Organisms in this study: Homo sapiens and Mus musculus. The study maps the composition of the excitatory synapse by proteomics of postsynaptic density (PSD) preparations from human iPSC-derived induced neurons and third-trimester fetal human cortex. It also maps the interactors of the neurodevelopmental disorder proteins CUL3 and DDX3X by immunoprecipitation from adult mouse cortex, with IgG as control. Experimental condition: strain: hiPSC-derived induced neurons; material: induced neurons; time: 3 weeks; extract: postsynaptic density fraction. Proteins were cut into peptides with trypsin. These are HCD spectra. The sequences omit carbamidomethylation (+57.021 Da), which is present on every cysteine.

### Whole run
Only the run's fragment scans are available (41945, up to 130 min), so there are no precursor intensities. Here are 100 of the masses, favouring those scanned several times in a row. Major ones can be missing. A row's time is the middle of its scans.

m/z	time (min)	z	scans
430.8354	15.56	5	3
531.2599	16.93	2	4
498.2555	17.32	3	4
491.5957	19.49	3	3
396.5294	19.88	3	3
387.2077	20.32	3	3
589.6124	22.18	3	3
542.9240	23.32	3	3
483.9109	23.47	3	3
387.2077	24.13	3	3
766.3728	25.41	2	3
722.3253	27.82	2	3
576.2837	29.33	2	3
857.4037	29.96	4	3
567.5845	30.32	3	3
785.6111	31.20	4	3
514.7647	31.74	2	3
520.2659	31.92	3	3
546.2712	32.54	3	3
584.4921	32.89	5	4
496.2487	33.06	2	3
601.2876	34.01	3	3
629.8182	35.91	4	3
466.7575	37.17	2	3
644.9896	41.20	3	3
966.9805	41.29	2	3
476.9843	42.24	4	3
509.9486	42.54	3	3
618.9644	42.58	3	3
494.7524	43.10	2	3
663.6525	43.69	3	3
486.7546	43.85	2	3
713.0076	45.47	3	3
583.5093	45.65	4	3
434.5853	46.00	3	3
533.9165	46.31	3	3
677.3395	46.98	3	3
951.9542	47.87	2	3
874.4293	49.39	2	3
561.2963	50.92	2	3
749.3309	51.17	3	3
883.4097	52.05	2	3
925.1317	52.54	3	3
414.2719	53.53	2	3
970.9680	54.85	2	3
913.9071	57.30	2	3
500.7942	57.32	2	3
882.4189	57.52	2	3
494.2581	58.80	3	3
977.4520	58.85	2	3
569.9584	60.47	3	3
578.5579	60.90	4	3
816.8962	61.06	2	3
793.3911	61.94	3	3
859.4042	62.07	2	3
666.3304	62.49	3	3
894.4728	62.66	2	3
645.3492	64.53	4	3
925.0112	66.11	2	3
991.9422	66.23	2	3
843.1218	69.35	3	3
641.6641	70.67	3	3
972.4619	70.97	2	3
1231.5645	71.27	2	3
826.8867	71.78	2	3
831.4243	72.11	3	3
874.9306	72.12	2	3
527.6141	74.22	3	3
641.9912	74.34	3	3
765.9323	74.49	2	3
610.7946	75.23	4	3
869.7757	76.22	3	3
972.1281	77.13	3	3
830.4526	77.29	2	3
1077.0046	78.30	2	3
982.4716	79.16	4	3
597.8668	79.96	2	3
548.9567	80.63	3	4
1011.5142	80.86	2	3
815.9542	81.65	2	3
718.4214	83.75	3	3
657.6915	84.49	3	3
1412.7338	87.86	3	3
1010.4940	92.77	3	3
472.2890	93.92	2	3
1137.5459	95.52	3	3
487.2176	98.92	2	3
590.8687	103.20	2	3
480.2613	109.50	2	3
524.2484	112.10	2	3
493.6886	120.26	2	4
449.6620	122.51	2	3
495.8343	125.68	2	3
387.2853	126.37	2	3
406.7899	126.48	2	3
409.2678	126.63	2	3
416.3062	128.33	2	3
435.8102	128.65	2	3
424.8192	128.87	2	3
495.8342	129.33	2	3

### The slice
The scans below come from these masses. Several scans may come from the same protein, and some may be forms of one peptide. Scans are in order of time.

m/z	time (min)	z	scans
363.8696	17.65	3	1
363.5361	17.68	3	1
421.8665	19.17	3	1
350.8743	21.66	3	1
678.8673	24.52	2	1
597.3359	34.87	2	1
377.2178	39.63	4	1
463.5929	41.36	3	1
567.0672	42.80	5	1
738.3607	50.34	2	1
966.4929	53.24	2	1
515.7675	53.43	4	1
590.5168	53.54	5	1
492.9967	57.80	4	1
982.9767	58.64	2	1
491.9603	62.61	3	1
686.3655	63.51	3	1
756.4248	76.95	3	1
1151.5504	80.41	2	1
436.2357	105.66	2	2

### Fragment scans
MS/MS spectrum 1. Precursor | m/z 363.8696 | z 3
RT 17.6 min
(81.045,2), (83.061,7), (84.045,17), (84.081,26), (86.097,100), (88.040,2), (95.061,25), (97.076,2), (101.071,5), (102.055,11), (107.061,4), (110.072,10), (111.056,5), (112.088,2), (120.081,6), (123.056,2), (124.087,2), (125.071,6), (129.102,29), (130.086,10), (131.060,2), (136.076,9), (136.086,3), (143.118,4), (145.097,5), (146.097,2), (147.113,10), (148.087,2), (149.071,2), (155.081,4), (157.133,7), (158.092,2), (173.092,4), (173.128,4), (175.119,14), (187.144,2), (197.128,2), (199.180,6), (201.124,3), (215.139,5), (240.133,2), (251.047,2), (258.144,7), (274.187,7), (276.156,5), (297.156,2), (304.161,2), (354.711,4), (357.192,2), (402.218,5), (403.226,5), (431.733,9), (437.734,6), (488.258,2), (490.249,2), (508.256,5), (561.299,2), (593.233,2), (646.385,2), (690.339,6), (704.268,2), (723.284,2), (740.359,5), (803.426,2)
Assigned peaks: y1+ +K (147.113), y2+ +E (276.156), y4+ +ER (561.299), y5+ +E (690.339), y6+ +L (803.426), y6++ (402.218), y7++ +A (437.734), y8++ +T (488.258), b2+ +LT (215.139), y1-H2O+ (129.102), y1-NH3+ (130.086), y2-H2O+ (258.144), b2-H2O+ (197.128), a2+ (187.144), immonium E-H2O (84.045), immonium K-NH3 (84.081), immonium L/I (86.097), immonium E (102.055), immonium R-NH3 (112.088)
Match: LTALEEREK isolated at M+1
Conf.: 99%

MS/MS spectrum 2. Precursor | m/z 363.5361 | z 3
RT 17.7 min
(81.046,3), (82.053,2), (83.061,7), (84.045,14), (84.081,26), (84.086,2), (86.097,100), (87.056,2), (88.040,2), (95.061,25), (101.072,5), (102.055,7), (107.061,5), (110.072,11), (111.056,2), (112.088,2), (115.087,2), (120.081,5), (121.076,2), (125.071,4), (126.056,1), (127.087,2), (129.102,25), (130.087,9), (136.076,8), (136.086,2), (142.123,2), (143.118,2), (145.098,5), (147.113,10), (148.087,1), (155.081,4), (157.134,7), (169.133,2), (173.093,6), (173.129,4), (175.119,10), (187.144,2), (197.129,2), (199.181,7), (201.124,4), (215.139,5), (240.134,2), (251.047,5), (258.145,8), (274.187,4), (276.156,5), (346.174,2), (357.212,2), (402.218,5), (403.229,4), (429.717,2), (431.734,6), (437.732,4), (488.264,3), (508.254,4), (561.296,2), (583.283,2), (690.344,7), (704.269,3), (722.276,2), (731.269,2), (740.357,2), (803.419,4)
Assigned peaks: y1+ +K (147.113), y2+ +E (276.156), y4+ +ER (561.296), y5+ +E (690.344), y6+ +L (803.419), y6++ (402.218), y7++ +A (437.732), y8++ +T (488.264), b2+ +LT (215.139), y1-H2O+ (129.102), y1-NH3+ (130.087), y2-H2O+ (258.145), b2-H2O+ (197.129), a2+ (187.144), immonium E-H2O (84.045), immonium K-NH3 (84.081), immonium L/I (86.097), immonium E (102.055), immonium R-NH3 (112.088)
Match: LTALEEREK
Conf.: 99%

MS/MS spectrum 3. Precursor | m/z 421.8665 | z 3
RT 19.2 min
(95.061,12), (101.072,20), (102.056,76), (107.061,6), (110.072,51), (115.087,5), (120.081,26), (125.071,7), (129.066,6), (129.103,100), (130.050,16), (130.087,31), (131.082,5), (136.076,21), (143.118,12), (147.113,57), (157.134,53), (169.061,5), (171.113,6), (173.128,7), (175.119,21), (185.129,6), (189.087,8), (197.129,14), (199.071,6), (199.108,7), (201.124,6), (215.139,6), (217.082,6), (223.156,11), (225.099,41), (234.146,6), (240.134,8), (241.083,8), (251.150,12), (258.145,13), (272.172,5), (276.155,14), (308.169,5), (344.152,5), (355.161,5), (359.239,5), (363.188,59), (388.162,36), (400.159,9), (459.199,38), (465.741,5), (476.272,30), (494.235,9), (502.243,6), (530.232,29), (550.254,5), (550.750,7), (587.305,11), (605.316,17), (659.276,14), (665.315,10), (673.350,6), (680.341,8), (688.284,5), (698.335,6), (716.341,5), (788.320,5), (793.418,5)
Assigned peaks: y1+ +K (147.113), y2+ +E (276.155), y3+ +S (363.188), y4+ +I (476.272), y5+ +E (605.316), b2+ +SH (225.099), b3+ +Y (388.162), b4+ +A (459.199), b5+ +A (530.232), b6+ +E (659.276), b7+ +E (788.320), y1-H2O+ (129.103), y1-NH3+ (130.087), y2-H2O+ (258.145), y5-H2O+ (587.305), y6-H2O+ (716.341), a5+ (502.243), int. IS-CO (173.128), int. SE-CO (189.087), int. SE-H2O (199.071), int. IS (201.124), int. SE (217.082), immonium E (102.056), immonium H (110.072), immonium Y (136.076)
Match: SHYAAEEISEK
Conf.: 99%

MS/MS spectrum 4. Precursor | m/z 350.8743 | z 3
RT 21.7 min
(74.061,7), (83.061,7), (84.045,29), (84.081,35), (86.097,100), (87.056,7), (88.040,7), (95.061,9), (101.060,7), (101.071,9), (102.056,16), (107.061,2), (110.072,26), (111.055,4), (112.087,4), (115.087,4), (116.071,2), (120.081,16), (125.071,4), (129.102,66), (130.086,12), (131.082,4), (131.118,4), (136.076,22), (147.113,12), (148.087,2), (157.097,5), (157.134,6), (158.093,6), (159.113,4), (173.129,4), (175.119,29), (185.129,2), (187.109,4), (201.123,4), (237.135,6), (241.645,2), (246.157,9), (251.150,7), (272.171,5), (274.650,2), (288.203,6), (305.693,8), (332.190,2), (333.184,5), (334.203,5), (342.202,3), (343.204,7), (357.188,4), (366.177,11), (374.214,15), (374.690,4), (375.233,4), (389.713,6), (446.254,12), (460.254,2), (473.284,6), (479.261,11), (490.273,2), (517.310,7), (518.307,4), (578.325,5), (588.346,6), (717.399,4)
Assigned peaks: y1+ +R (175.119), y2+ +A (246.157), y3+ +Q (374.214), y4+ +V (473.284), b2+ +VH (237.135), b3+ +E (366.177), b4+ +L (479.261), b5+ +V (578.325), y1-NH3+ (158.093), y3-NH3+ (357.188), int. ELV (342.202), immonium E-H2O (84.045), immonium L/I (86.097), immonium Q (101.071), immonium E (102.056), immonium H (110.072), immonium R-NH3 (112.087)
Match: VHELVVQAR
Conf.: 99%

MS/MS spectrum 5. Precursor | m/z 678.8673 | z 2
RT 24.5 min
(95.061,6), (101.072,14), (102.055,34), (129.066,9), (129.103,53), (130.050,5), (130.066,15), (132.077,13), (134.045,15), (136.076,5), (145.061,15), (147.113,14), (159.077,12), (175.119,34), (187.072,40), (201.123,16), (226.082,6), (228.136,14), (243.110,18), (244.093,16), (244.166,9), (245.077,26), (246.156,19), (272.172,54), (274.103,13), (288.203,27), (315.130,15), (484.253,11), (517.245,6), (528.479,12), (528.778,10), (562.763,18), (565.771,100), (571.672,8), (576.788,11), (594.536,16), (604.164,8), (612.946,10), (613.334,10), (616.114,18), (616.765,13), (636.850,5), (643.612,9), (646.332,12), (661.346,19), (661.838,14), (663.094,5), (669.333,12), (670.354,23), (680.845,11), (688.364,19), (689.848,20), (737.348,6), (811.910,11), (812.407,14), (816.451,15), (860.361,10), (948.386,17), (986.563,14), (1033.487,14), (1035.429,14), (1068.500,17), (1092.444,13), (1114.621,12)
Assigned peaks: y1+ +R (175.119), y2+ +A (246.156), y6+ (688.364), y7+ +K (816.451), y9+ +GI (986.563), y10+ +Q (1114.621), b2+ +NQ (243.110), y11-NH3++ (613.334), b2-NH3+ (226.082), p-NH3++ (670.354), immonium Q (101.072), immonium E (102.055)
Match: NQQGIKAEIEAR
Conf.: 99%

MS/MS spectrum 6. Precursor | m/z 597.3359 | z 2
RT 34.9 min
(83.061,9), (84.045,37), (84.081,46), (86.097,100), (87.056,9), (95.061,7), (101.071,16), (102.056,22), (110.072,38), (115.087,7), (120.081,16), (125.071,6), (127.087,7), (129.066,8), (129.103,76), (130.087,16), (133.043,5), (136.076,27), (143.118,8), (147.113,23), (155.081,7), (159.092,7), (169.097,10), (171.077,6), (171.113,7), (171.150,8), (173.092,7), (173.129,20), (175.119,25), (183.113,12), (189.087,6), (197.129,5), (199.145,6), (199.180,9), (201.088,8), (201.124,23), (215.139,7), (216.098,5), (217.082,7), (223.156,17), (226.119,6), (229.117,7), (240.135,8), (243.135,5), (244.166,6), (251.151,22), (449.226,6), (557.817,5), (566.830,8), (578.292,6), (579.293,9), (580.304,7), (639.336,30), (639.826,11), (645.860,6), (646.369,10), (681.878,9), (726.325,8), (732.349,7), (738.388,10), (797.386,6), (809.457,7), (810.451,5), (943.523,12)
Assigned peaks: y1+ +K (147.113), y9+ (943.523), b2+ +HL (251.151), y1-H2O+ (129.103), y1-NH3+ (130.087), a2+ (223.156), immonium E-H2O (84.045), immonium K-NH3 (84.081), immonium L/I (86.097), immonium N (87.056), immonium E (102.056), immonium H (110.072)
Match: HLAAALENLNK
Conf.: 60%
Next best: something unlisted 40%

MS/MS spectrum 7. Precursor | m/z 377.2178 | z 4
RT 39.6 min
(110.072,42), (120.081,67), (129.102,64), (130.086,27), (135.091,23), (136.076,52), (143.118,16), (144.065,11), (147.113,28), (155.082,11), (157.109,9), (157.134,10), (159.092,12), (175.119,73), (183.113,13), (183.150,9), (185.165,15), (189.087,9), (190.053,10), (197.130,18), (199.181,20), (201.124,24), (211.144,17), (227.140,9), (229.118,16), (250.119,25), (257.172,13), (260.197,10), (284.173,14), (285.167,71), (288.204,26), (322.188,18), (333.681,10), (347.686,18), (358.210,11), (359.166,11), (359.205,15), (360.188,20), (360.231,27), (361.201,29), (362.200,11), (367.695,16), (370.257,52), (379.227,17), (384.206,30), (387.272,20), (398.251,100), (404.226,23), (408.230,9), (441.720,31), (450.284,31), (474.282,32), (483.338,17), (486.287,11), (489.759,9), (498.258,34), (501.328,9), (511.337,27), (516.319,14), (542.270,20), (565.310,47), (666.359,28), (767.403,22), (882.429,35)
Assigned peaks: y1+ +R (175.119), y2+ +F (322.188), y3+ +K (450.284), y4+ +D (565.310), y5+ +T (666.359), y5++ (333.681), y6+ +T (767.403), y6++ (384.206), y7+ +D (882.429), y7++ (441.720), y8++ +L (498.258), b2+ +RQ (285.167), b3+ +L (398.251), b4+ +L (511.337), y1-H2O+ (157.109), a2+ (257.172), a3+ (370.257), a4+ (483.338), int. LD-CO (201.124), int. LD (229.118), immonium F (120.081)
Match: RQLLLDTTDKFR
Conf.: 99%

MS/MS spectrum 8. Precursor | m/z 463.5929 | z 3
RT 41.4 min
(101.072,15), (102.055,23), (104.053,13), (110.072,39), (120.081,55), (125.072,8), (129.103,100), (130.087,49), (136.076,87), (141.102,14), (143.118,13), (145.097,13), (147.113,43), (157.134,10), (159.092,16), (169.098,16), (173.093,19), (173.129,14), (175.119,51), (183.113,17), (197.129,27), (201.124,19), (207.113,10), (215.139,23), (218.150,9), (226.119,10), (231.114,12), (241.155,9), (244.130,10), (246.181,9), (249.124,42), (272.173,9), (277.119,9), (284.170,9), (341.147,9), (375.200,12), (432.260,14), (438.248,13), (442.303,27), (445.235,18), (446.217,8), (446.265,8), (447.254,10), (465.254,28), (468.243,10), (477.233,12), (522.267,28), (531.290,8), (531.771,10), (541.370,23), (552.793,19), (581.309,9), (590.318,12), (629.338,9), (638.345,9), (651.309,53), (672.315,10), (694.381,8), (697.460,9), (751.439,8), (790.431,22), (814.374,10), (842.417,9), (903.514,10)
Assigned peaks: y1+ +K (147.113), y4+ +NSE (477.233), y5+ +L (590.318), y7+ +SL (790.431), y8+ +I (903.514), y11++ +EDK (638.345), y1-H2O+ (129.103), y1-NH3+ (130.087), y3-H2O++ (173.093), y11-H2O++ (629.338), b4-H2O+ (468.243), a2+ (215.139), immonium E (102.055)
Match: LEDKISLLNSEK
Conf.: 99%

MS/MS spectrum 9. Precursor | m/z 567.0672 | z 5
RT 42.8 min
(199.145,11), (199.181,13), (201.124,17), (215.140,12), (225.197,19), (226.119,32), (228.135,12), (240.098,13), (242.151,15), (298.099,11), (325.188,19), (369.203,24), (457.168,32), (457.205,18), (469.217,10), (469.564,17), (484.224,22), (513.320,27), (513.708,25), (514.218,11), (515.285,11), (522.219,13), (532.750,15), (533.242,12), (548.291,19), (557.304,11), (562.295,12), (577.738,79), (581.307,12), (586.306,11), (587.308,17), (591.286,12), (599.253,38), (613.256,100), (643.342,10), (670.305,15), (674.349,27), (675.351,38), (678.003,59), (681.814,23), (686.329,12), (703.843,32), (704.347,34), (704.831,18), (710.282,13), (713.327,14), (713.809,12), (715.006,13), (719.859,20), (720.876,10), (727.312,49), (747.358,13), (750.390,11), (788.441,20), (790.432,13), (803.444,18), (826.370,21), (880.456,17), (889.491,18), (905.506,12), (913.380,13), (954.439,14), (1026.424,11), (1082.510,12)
Assigned peaks: y3+ +GHR (369.203), y4+ +D (484.224), y5+ +D (599.253), y6+ +Q (727.312), y8+ +QV (954.439), y10++ +VQ (591.286), y12++ +PQ (703.843), y12+++ (469.564), y13++ +S (747.358), b2+ +HC (298.099), b7++ (457.168), b8++ +I (513.708), b9++ +Q (577.738), b10++ +A (613.256), y6-NH3+ (710.282), y9-H2O++ (532.750), y9-NH3++ (533.242), int. LS (201.124), int. PQ (226.119), int. QV (228.135), int. IQ (242.151), int. PQV (325.188), int. PQVQQ (581.307), y12++ isotope (704.347)
Match: HCAYEHDIQALSPQVQQVQDDGHR
Conf.: 99%

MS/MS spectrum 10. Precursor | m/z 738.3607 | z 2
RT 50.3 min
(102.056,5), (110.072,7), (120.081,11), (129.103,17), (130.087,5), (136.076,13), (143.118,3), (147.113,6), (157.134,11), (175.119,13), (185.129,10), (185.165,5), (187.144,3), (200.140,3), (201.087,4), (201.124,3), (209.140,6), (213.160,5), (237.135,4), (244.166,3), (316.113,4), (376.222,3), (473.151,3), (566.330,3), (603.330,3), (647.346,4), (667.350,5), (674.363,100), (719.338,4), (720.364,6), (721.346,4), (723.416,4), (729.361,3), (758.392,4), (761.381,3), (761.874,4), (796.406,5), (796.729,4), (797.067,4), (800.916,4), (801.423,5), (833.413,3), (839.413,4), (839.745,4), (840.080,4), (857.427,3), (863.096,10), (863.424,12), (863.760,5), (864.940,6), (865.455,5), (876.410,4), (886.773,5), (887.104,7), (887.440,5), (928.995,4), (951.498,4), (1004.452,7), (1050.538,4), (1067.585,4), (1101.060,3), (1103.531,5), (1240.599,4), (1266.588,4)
Assigned peaks: none
Match: unidentified

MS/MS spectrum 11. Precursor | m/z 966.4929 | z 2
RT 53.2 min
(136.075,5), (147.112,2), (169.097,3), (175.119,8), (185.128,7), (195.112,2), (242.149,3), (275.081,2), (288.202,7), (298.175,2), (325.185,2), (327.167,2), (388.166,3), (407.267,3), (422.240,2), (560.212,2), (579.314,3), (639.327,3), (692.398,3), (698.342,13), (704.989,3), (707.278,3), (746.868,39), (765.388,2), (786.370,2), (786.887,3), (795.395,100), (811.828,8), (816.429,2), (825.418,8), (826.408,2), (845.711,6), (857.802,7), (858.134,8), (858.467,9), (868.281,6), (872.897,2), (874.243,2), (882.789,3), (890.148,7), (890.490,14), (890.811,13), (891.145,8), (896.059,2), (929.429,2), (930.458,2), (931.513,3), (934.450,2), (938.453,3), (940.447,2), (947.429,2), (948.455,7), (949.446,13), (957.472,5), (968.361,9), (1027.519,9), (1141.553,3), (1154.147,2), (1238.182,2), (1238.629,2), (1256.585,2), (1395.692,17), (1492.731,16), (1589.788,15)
Assigned peaks: y1+ +R (175.119), y2+ +I (288.202), y7+ (825.418), y8+ +D (940.447), y13+ (1395.692), y13++ (698.342), y14+ +P (1492.731), y14++ (746.868), y15+ +P (1589.788), y15++ (795.395), b2+ +LA (185.128), b3+ +G (242.149), y15-NH3++ (786.887), b4-H2O+ (325.185), b5-H2O+ (422.240), p-H2O++ (957.472), int. PP (195.112), int. AGTP (327.167), immonium Y (136.075)
Match: LAGTPPPGTTVDSYTGEIR
Conf.: 99%

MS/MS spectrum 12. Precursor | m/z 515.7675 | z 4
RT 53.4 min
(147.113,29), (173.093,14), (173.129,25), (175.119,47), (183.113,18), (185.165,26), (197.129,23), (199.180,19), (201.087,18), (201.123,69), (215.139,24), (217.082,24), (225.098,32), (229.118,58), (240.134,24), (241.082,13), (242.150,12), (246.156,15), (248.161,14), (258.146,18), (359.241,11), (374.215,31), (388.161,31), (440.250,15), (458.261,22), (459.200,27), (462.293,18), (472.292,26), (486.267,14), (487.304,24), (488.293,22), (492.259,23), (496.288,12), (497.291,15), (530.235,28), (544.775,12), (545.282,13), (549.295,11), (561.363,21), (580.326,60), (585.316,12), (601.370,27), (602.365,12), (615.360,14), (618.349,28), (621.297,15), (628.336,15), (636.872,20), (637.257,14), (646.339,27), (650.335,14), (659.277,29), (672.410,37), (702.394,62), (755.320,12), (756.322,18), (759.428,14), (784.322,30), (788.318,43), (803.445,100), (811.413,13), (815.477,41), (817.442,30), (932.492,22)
Against scan 3, this peptide measures about 796.46 Da heavier. Recurring here: scan 3's b2+, b3+, b4+, b5+, b6+ and b7+.
Assigned peaks: y1+ +R (175.119), y2+ +A (246.156), y3+ +Q (374.215), y4+ +L (487.304), y5+ +Q (615.360), y6+ +S (702.394), y7+ +L (815.477), y8++ +K (472.292), y10++ +SE (580.326), y11++ +I (636.872), b2+ +SH (225.098), b3+ +Y (388.161), b4+ +A (459.200), b5+ +A (530.235), b6+ +E (659.277), b7+ +E (788.318), int. ISEK (458.261)
Match: SHYAAEEISEKLSQLQAR
Conf.: 99%

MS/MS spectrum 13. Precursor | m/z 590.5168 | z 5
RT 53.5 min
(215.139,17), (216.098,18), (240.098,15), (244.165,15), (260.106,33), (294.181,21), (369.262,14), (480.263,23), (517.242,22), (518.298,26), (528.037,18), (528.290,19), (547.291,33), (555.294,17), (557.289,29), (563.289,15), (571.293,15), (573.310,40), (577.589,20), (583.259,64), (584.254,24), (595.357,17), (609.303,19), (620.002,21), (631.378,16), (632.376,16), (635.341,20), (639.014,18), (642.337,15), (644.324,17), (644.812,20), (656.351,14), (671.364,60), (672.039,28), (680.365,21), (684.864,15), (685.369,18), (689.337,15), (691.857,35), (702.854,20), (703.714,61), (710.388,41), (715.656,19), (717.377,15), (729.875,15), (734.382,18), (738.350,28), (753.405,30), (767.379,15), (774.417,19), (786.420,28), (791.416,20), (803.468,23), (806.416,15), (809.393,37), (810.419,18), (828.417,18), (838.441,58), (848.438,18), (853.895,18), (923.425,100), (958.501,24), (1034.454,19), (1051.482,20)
Assigned peaks: y8+ (828.417), y12++ (635.341), y13++ +V (684.864), y14++ +H (753.405), y18+++ (620.002), y19+++ +G (639.014), y20+++ +P (671.364), y21+++ +P (703.714), b3+ +VRL (369.262), b5+ +PE (595.357), b6+ +D (710.388), b7+ +Q (838.441), y8-H2O+ (810.419), b13-NH3++ (656.351), y13++ isotope (685.369)
Match: VRLPEDQPPGPAALHVVARDPDLGEAAR isolated at M+2
Conf.: 90%

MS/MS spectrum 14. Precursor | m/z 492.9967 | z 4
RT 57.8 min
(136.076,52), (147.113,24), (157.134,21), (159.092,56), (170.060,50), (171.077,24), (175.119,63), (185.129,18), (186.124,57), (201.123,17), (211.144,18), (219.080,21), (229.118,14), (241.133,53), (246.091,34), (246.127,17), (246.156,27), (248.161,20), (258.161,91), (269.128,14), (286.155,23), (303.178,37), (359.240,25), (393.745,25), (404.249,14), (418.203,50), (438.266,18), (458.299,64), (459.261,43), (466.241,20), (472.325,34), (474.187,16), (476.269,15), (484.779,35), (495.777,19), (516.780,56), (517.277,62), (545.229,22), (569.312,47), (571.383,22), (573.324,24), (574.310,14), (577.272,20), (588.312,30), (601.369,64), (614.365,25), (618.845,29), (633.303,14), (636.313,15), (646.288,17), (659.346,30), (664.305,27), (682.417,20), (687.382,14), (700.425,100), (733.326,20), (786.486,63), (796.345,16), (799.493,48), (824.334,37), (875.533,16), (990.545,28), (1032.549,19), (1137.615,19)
Assigned peaks: y1+ +R (175.119), y2+ +A (246.156), y3+ +L (359.240), y4+ +L (472.325), y5+ +E (601.369), y7+ +GK (786.486), y7++ (393.745), y8++ +M (459.261), y9+ +D (1032.549), y9++ (516.780), y10++ +I (573.324), b5+ (577.272), b6+ +S (664.305), b7+ +C (824.334), b6-H2O+ (646.288), a6+ (636.313), a7+ (796.345), y9++ isotope (517.277)
Match: ADRFSSCIDMGKELLAR
Conf.: 99%

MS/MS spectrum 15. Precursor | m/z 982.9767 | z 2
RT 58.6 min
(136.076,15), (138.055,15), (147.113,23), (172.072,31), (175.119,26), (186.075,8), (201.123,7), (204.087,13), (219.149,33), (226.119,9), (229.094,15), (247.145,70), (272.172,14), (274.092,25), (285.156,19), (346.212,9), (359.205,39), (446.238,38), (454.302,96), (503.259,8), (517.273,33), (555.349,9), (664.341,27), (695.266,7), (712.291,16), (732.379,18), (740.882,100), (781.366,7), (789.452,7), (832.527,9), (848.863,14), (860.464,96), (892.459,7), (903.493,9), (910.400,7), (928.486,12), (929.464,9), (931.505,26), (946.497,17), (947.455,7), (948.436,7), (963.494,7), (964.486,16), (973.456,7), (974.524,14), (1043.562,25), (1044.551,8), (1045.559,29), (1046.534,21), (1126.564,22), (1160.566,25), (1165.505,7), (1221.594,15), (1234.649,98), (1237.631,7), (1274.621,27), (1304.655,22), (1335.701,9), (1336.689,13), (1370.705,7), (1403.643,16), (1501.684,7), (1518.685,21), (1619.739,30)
Assigned peaks: y1+ +R (175.119), y3+ +PS (359.205), y4+ +S (446.238), y5+ +A (517.273), y6+ +F (664.341), y8+ +PV (860.464), y9+ +A (931.505), y10+ +N (1045.559), y11+ +D (1160.566), y12+ +N (1274.621), y13+ +E (1403.643), y14+ +D (1518.685), y15+ +T (1619.739), b2+ +VF (247.145), b3+ +V (346.212), b14-H2O+ (1501.684), a2+ (219.149)
Match: VFVTDENDNAPVFASPSR
Conf.: 99%

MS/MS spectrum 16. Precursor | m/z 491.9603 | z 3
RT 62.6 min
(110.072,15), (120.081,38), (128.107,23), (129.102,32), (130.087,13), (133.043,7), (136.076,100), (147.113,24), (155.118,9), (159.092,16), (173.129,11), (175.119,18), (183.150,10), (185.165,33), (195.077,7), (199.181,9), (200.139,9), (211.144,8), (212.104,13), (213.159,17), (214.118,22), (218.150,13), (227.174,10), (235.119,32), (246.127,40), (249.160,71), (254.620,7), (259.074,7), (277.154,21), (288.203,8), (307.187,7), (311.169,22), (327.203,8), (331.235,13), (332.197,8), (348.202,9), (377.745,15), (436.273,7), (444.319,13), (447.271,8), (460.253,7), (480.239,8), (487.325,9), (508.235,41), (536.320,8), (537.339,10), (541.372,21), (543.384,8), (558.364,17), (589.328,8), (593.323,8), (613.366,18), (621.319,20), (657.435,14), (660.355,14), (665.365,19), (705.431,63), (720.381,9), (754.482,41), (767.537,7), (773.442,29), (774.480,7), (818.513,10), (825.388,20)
Assigned peaks: y1+ +K (147.113), y2+ +A (218.150), y3+ +L (331.235), y4+ +L (444.319), y5+ +V (543.384), y6+ +N (657.435), y7+ +P (754.482), y7++ (377.745), b4+ (508.235), b4++ (254.620), b5+ +I (621.319), b6+ +V (720.381), y1-H2O+ (129.102), y1-NH3+ (130.087), y2-H2O+ (200.139), a1+ (133.043), a2+ (246.127), a4+ (480.239), a5+ (593.323), int. VPN (311.169), int. NVL (327.203), int. LPH (348.202), int. PHIV (447.271), int. PNVLL (537.339), immonium H (110.072)
Match: CLPHIVPNVLLAK
Conf.: 99%
Probably mixed in: YLFALQVK [z=2] - b2+ (277.154), y4+ (487.325), y5+ (558.364), y6+ (705.431), y7+ (818.513)

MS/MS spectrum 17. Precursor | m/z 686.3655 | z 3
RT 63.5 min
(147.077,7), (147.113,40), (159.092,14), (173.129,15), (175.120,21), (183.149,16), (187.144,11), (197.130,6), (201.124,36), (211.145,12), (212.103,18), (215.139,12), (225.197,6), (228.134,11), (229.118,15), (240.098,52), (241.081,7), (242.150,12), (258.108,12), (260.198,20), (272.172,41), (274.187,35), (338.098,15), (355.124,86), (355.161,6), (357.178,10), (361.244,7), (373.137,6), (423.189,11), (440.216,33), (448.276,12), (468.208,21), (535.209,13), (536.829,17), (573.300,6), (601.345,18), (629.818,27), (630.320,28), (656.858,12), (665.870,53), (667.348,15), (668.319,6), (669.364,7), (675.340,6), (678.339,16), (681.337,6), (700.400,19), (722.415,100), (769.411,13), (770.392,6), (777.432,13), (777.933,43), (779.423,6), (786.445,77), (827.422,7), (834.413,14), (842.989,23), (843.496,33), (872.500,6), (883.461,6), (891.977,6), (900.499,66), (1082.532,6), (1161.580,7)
Assigned peaks: y1+ +K (147.113), y2+ +L (260.198), y3+ +T (361.244), y4+ +S (448.276), y9++ (536.829), y10++ +E (601.345), y11++ +E (665.870), y12++ +L (722.415), y13++ +Q (786.445), y14++ +L (842.989), y15++ +D (900.499), b2+ +EQ (258.108), b3+ +D (373.137), y11-H2O++ (656.858), y13-H2O++ (777.432), y13-NH3++ (777.933), y15-NH3++ (891.977), b2-H2O+ (240.098), b2-NH3+ (241.081), b3-H2O+ (355.124), b4-H2O+ (468.208), int. TL-CO (187.144), int. TL-H2O (197.130), int. DL-CO (201.124), int. TL (215.139), int. QV (228.134), int. DL (229.118), int. LQ (242.150), int. QDL (357.178), y14++ isotope (843.496)
Match: EQDLQLEELRQQVSTLK
Conf.: 99%

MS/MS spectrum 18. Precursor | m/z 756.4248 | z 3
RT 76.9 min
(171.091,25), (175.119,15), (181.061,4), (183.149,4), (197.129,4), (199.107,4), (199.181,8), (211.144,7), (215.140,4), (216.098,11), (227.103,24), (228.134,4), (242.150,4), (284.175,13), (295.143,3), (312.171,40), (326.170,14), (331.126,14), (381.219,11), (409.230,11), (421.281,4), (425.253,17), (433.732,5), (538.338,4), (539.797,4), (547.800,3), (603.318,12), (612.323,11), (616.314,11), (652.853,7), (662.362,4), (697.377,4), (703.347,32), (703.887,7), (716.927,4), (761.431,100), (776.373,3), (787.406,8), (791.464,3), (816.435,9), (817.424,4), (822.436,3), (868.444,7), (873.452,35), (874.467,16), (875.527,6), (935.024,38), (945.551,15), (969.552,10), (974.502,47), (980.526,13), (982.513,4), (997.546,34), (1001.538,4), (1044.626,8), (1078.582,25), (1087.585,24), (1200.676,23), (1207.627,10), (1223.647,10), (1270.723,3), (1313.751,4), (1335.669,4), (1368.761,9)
Assigned peaks: y1+ +R (175.119), y7+ (761.431), y7++ (381.219), y9+ +AL (945.551), y10+ +V (1044.626), y12+ +PE (1270.723), b2+ +QL (242.150), b6+ (787.406), b8+ +PL (997.546), b9++ +P (547.800), b10+ +E (1223.647), b10++ (612.323), b12++ +VA (697.377), b16++ (874.467), b7-H2O++ (433.732), b8-NH3+ (980.526), b10-H2O++ (603.318), b11-H2O++ (652.853), b15-NH3++ (822.436), a8+ (969.552), int. PEV (326.170)
Match: QLYRPEPLPEVALPGSFVVR
Conf.: 99%

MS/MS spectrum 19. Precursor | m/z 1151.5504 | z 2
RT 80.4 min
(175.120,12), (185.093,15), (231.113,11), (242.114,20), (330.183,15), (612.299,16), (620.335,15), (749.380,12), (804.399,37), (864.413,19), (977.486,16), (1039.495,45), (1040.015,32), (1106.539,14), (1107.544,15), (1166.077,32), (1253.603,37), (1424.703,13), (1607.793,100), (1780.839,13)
Assigned peaks: y1+ +R (175.120), y6+ (620.335), y7+ +E (749.380), y8+ +D (864.413), y9+ +L (977.486), y10+ +E (1106.539), y11+ +F (1253.603), y15+ (1607.793), y15++ (804.399), b2-H2O+ (231.113), b3-H2O+ (330.183), int. PS (185.093), int. PSG (242.114), y10+ isotope (1107.544)
Match: FTVSSGDPSGLFELDESSGTLR isolated at M+1
Conf.: 90%

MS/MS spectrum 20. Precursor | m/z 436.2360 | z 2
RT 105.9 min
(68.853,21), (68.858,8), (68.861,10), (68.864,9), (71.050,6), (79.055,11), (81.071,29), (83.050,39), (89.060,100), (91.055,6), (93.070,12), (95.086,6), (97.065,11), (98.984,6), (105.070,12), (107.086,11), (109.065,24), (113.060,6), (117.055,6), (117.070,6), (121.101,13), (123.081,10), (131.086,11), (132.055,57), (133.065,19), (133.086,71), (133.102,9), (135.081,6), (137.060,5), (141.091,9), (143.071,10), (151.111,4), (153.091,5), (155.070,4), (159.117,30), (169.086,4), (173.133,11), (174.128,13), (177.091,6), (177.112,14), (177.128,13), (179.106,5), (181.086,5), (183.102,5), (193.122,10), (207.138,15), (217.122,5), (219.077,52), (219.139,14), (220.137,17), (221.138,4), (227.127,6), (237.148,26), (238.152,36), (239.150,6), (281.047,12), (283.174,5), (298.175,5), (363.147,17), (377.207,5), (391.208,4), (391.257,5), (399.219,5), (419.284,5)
Assigned peaks: none
Match: unknown

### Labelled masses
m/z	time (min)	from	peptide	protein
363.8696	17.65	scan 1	LTALEEREK isolated at M+1	SPTBN2
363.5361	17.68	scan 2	LTALEEREK	SPTBN2
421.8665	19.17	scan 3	SHYAAEEISEK	SPTBN2
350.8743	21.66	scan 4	VHELVVQAR	DCHS1
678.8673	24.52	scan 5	NQQGIKAEIEAR	SPTBN2
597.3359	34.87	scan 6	HLAAALENLNK (uncertain)	WASHC5, if the peptide is right
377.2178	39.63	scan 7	RQLLLDTTDKFR	SPTBN2
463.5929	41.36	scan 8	LEDKISLLNSEK	RELCH
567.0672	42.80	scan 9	HCAYEHDIQALSPQVQQVQDDGHR	SPTBN2
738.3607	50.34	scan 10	not assigned	-
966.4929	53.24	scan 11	LAGTPPPGTTVDSYTGEIR	DCHS1
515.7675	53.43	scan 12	SHYAAEEISEKLSQLQAR	SPTBN2
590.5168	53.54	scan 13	VRLPEDQPPGPAALHVVARDPDLGEAAR isolated at M+2	DCHS1
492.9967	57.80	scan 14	ADRFSSCIDMGKELLAR	SPTBN2
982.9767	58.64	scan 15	VFVTDENDNAPVFASPSR	DCHS1
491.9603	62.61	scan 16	CLPHIVPNVLLAK	RELCH
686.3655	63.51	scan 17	EQDLQLEELRQQVSTLK	USO1
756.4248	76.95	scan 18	QLYRPEPLPEVALPGSFVVR	DCHS1
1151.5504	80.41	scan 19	FTVSSGDPSGLFELDESSGTLR isolated at M+1	DCHS1
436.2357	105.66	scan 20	not assigned	-

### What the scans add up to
- Scans 1, 2, 3, 5, 7, 9, 12 and 14: 7 peptides of Spectrin beta chain, non-erythrocytic 2 (SPTBN2, O15020). These scans cover residues 1842-1865, 1900-1911, 1948-1994 and 2075-2083 of its 2390 residues.
- Scans 4, 11, 13, 15, 18 and 19: 6 peptides of Protocadherin-16 (DCHS1, Q96JQ0). These scans cover residues 327-335, 475-494, 1534-1579, 2003-2021 and 2639-2660 of its 3298 residues.
- Scans 8 and 16: 2 peptides of RAB11-binding protein RELCH (RELCH, Q9P260). These scans cover residues 362-373 and 526-538 of its 1216 residues.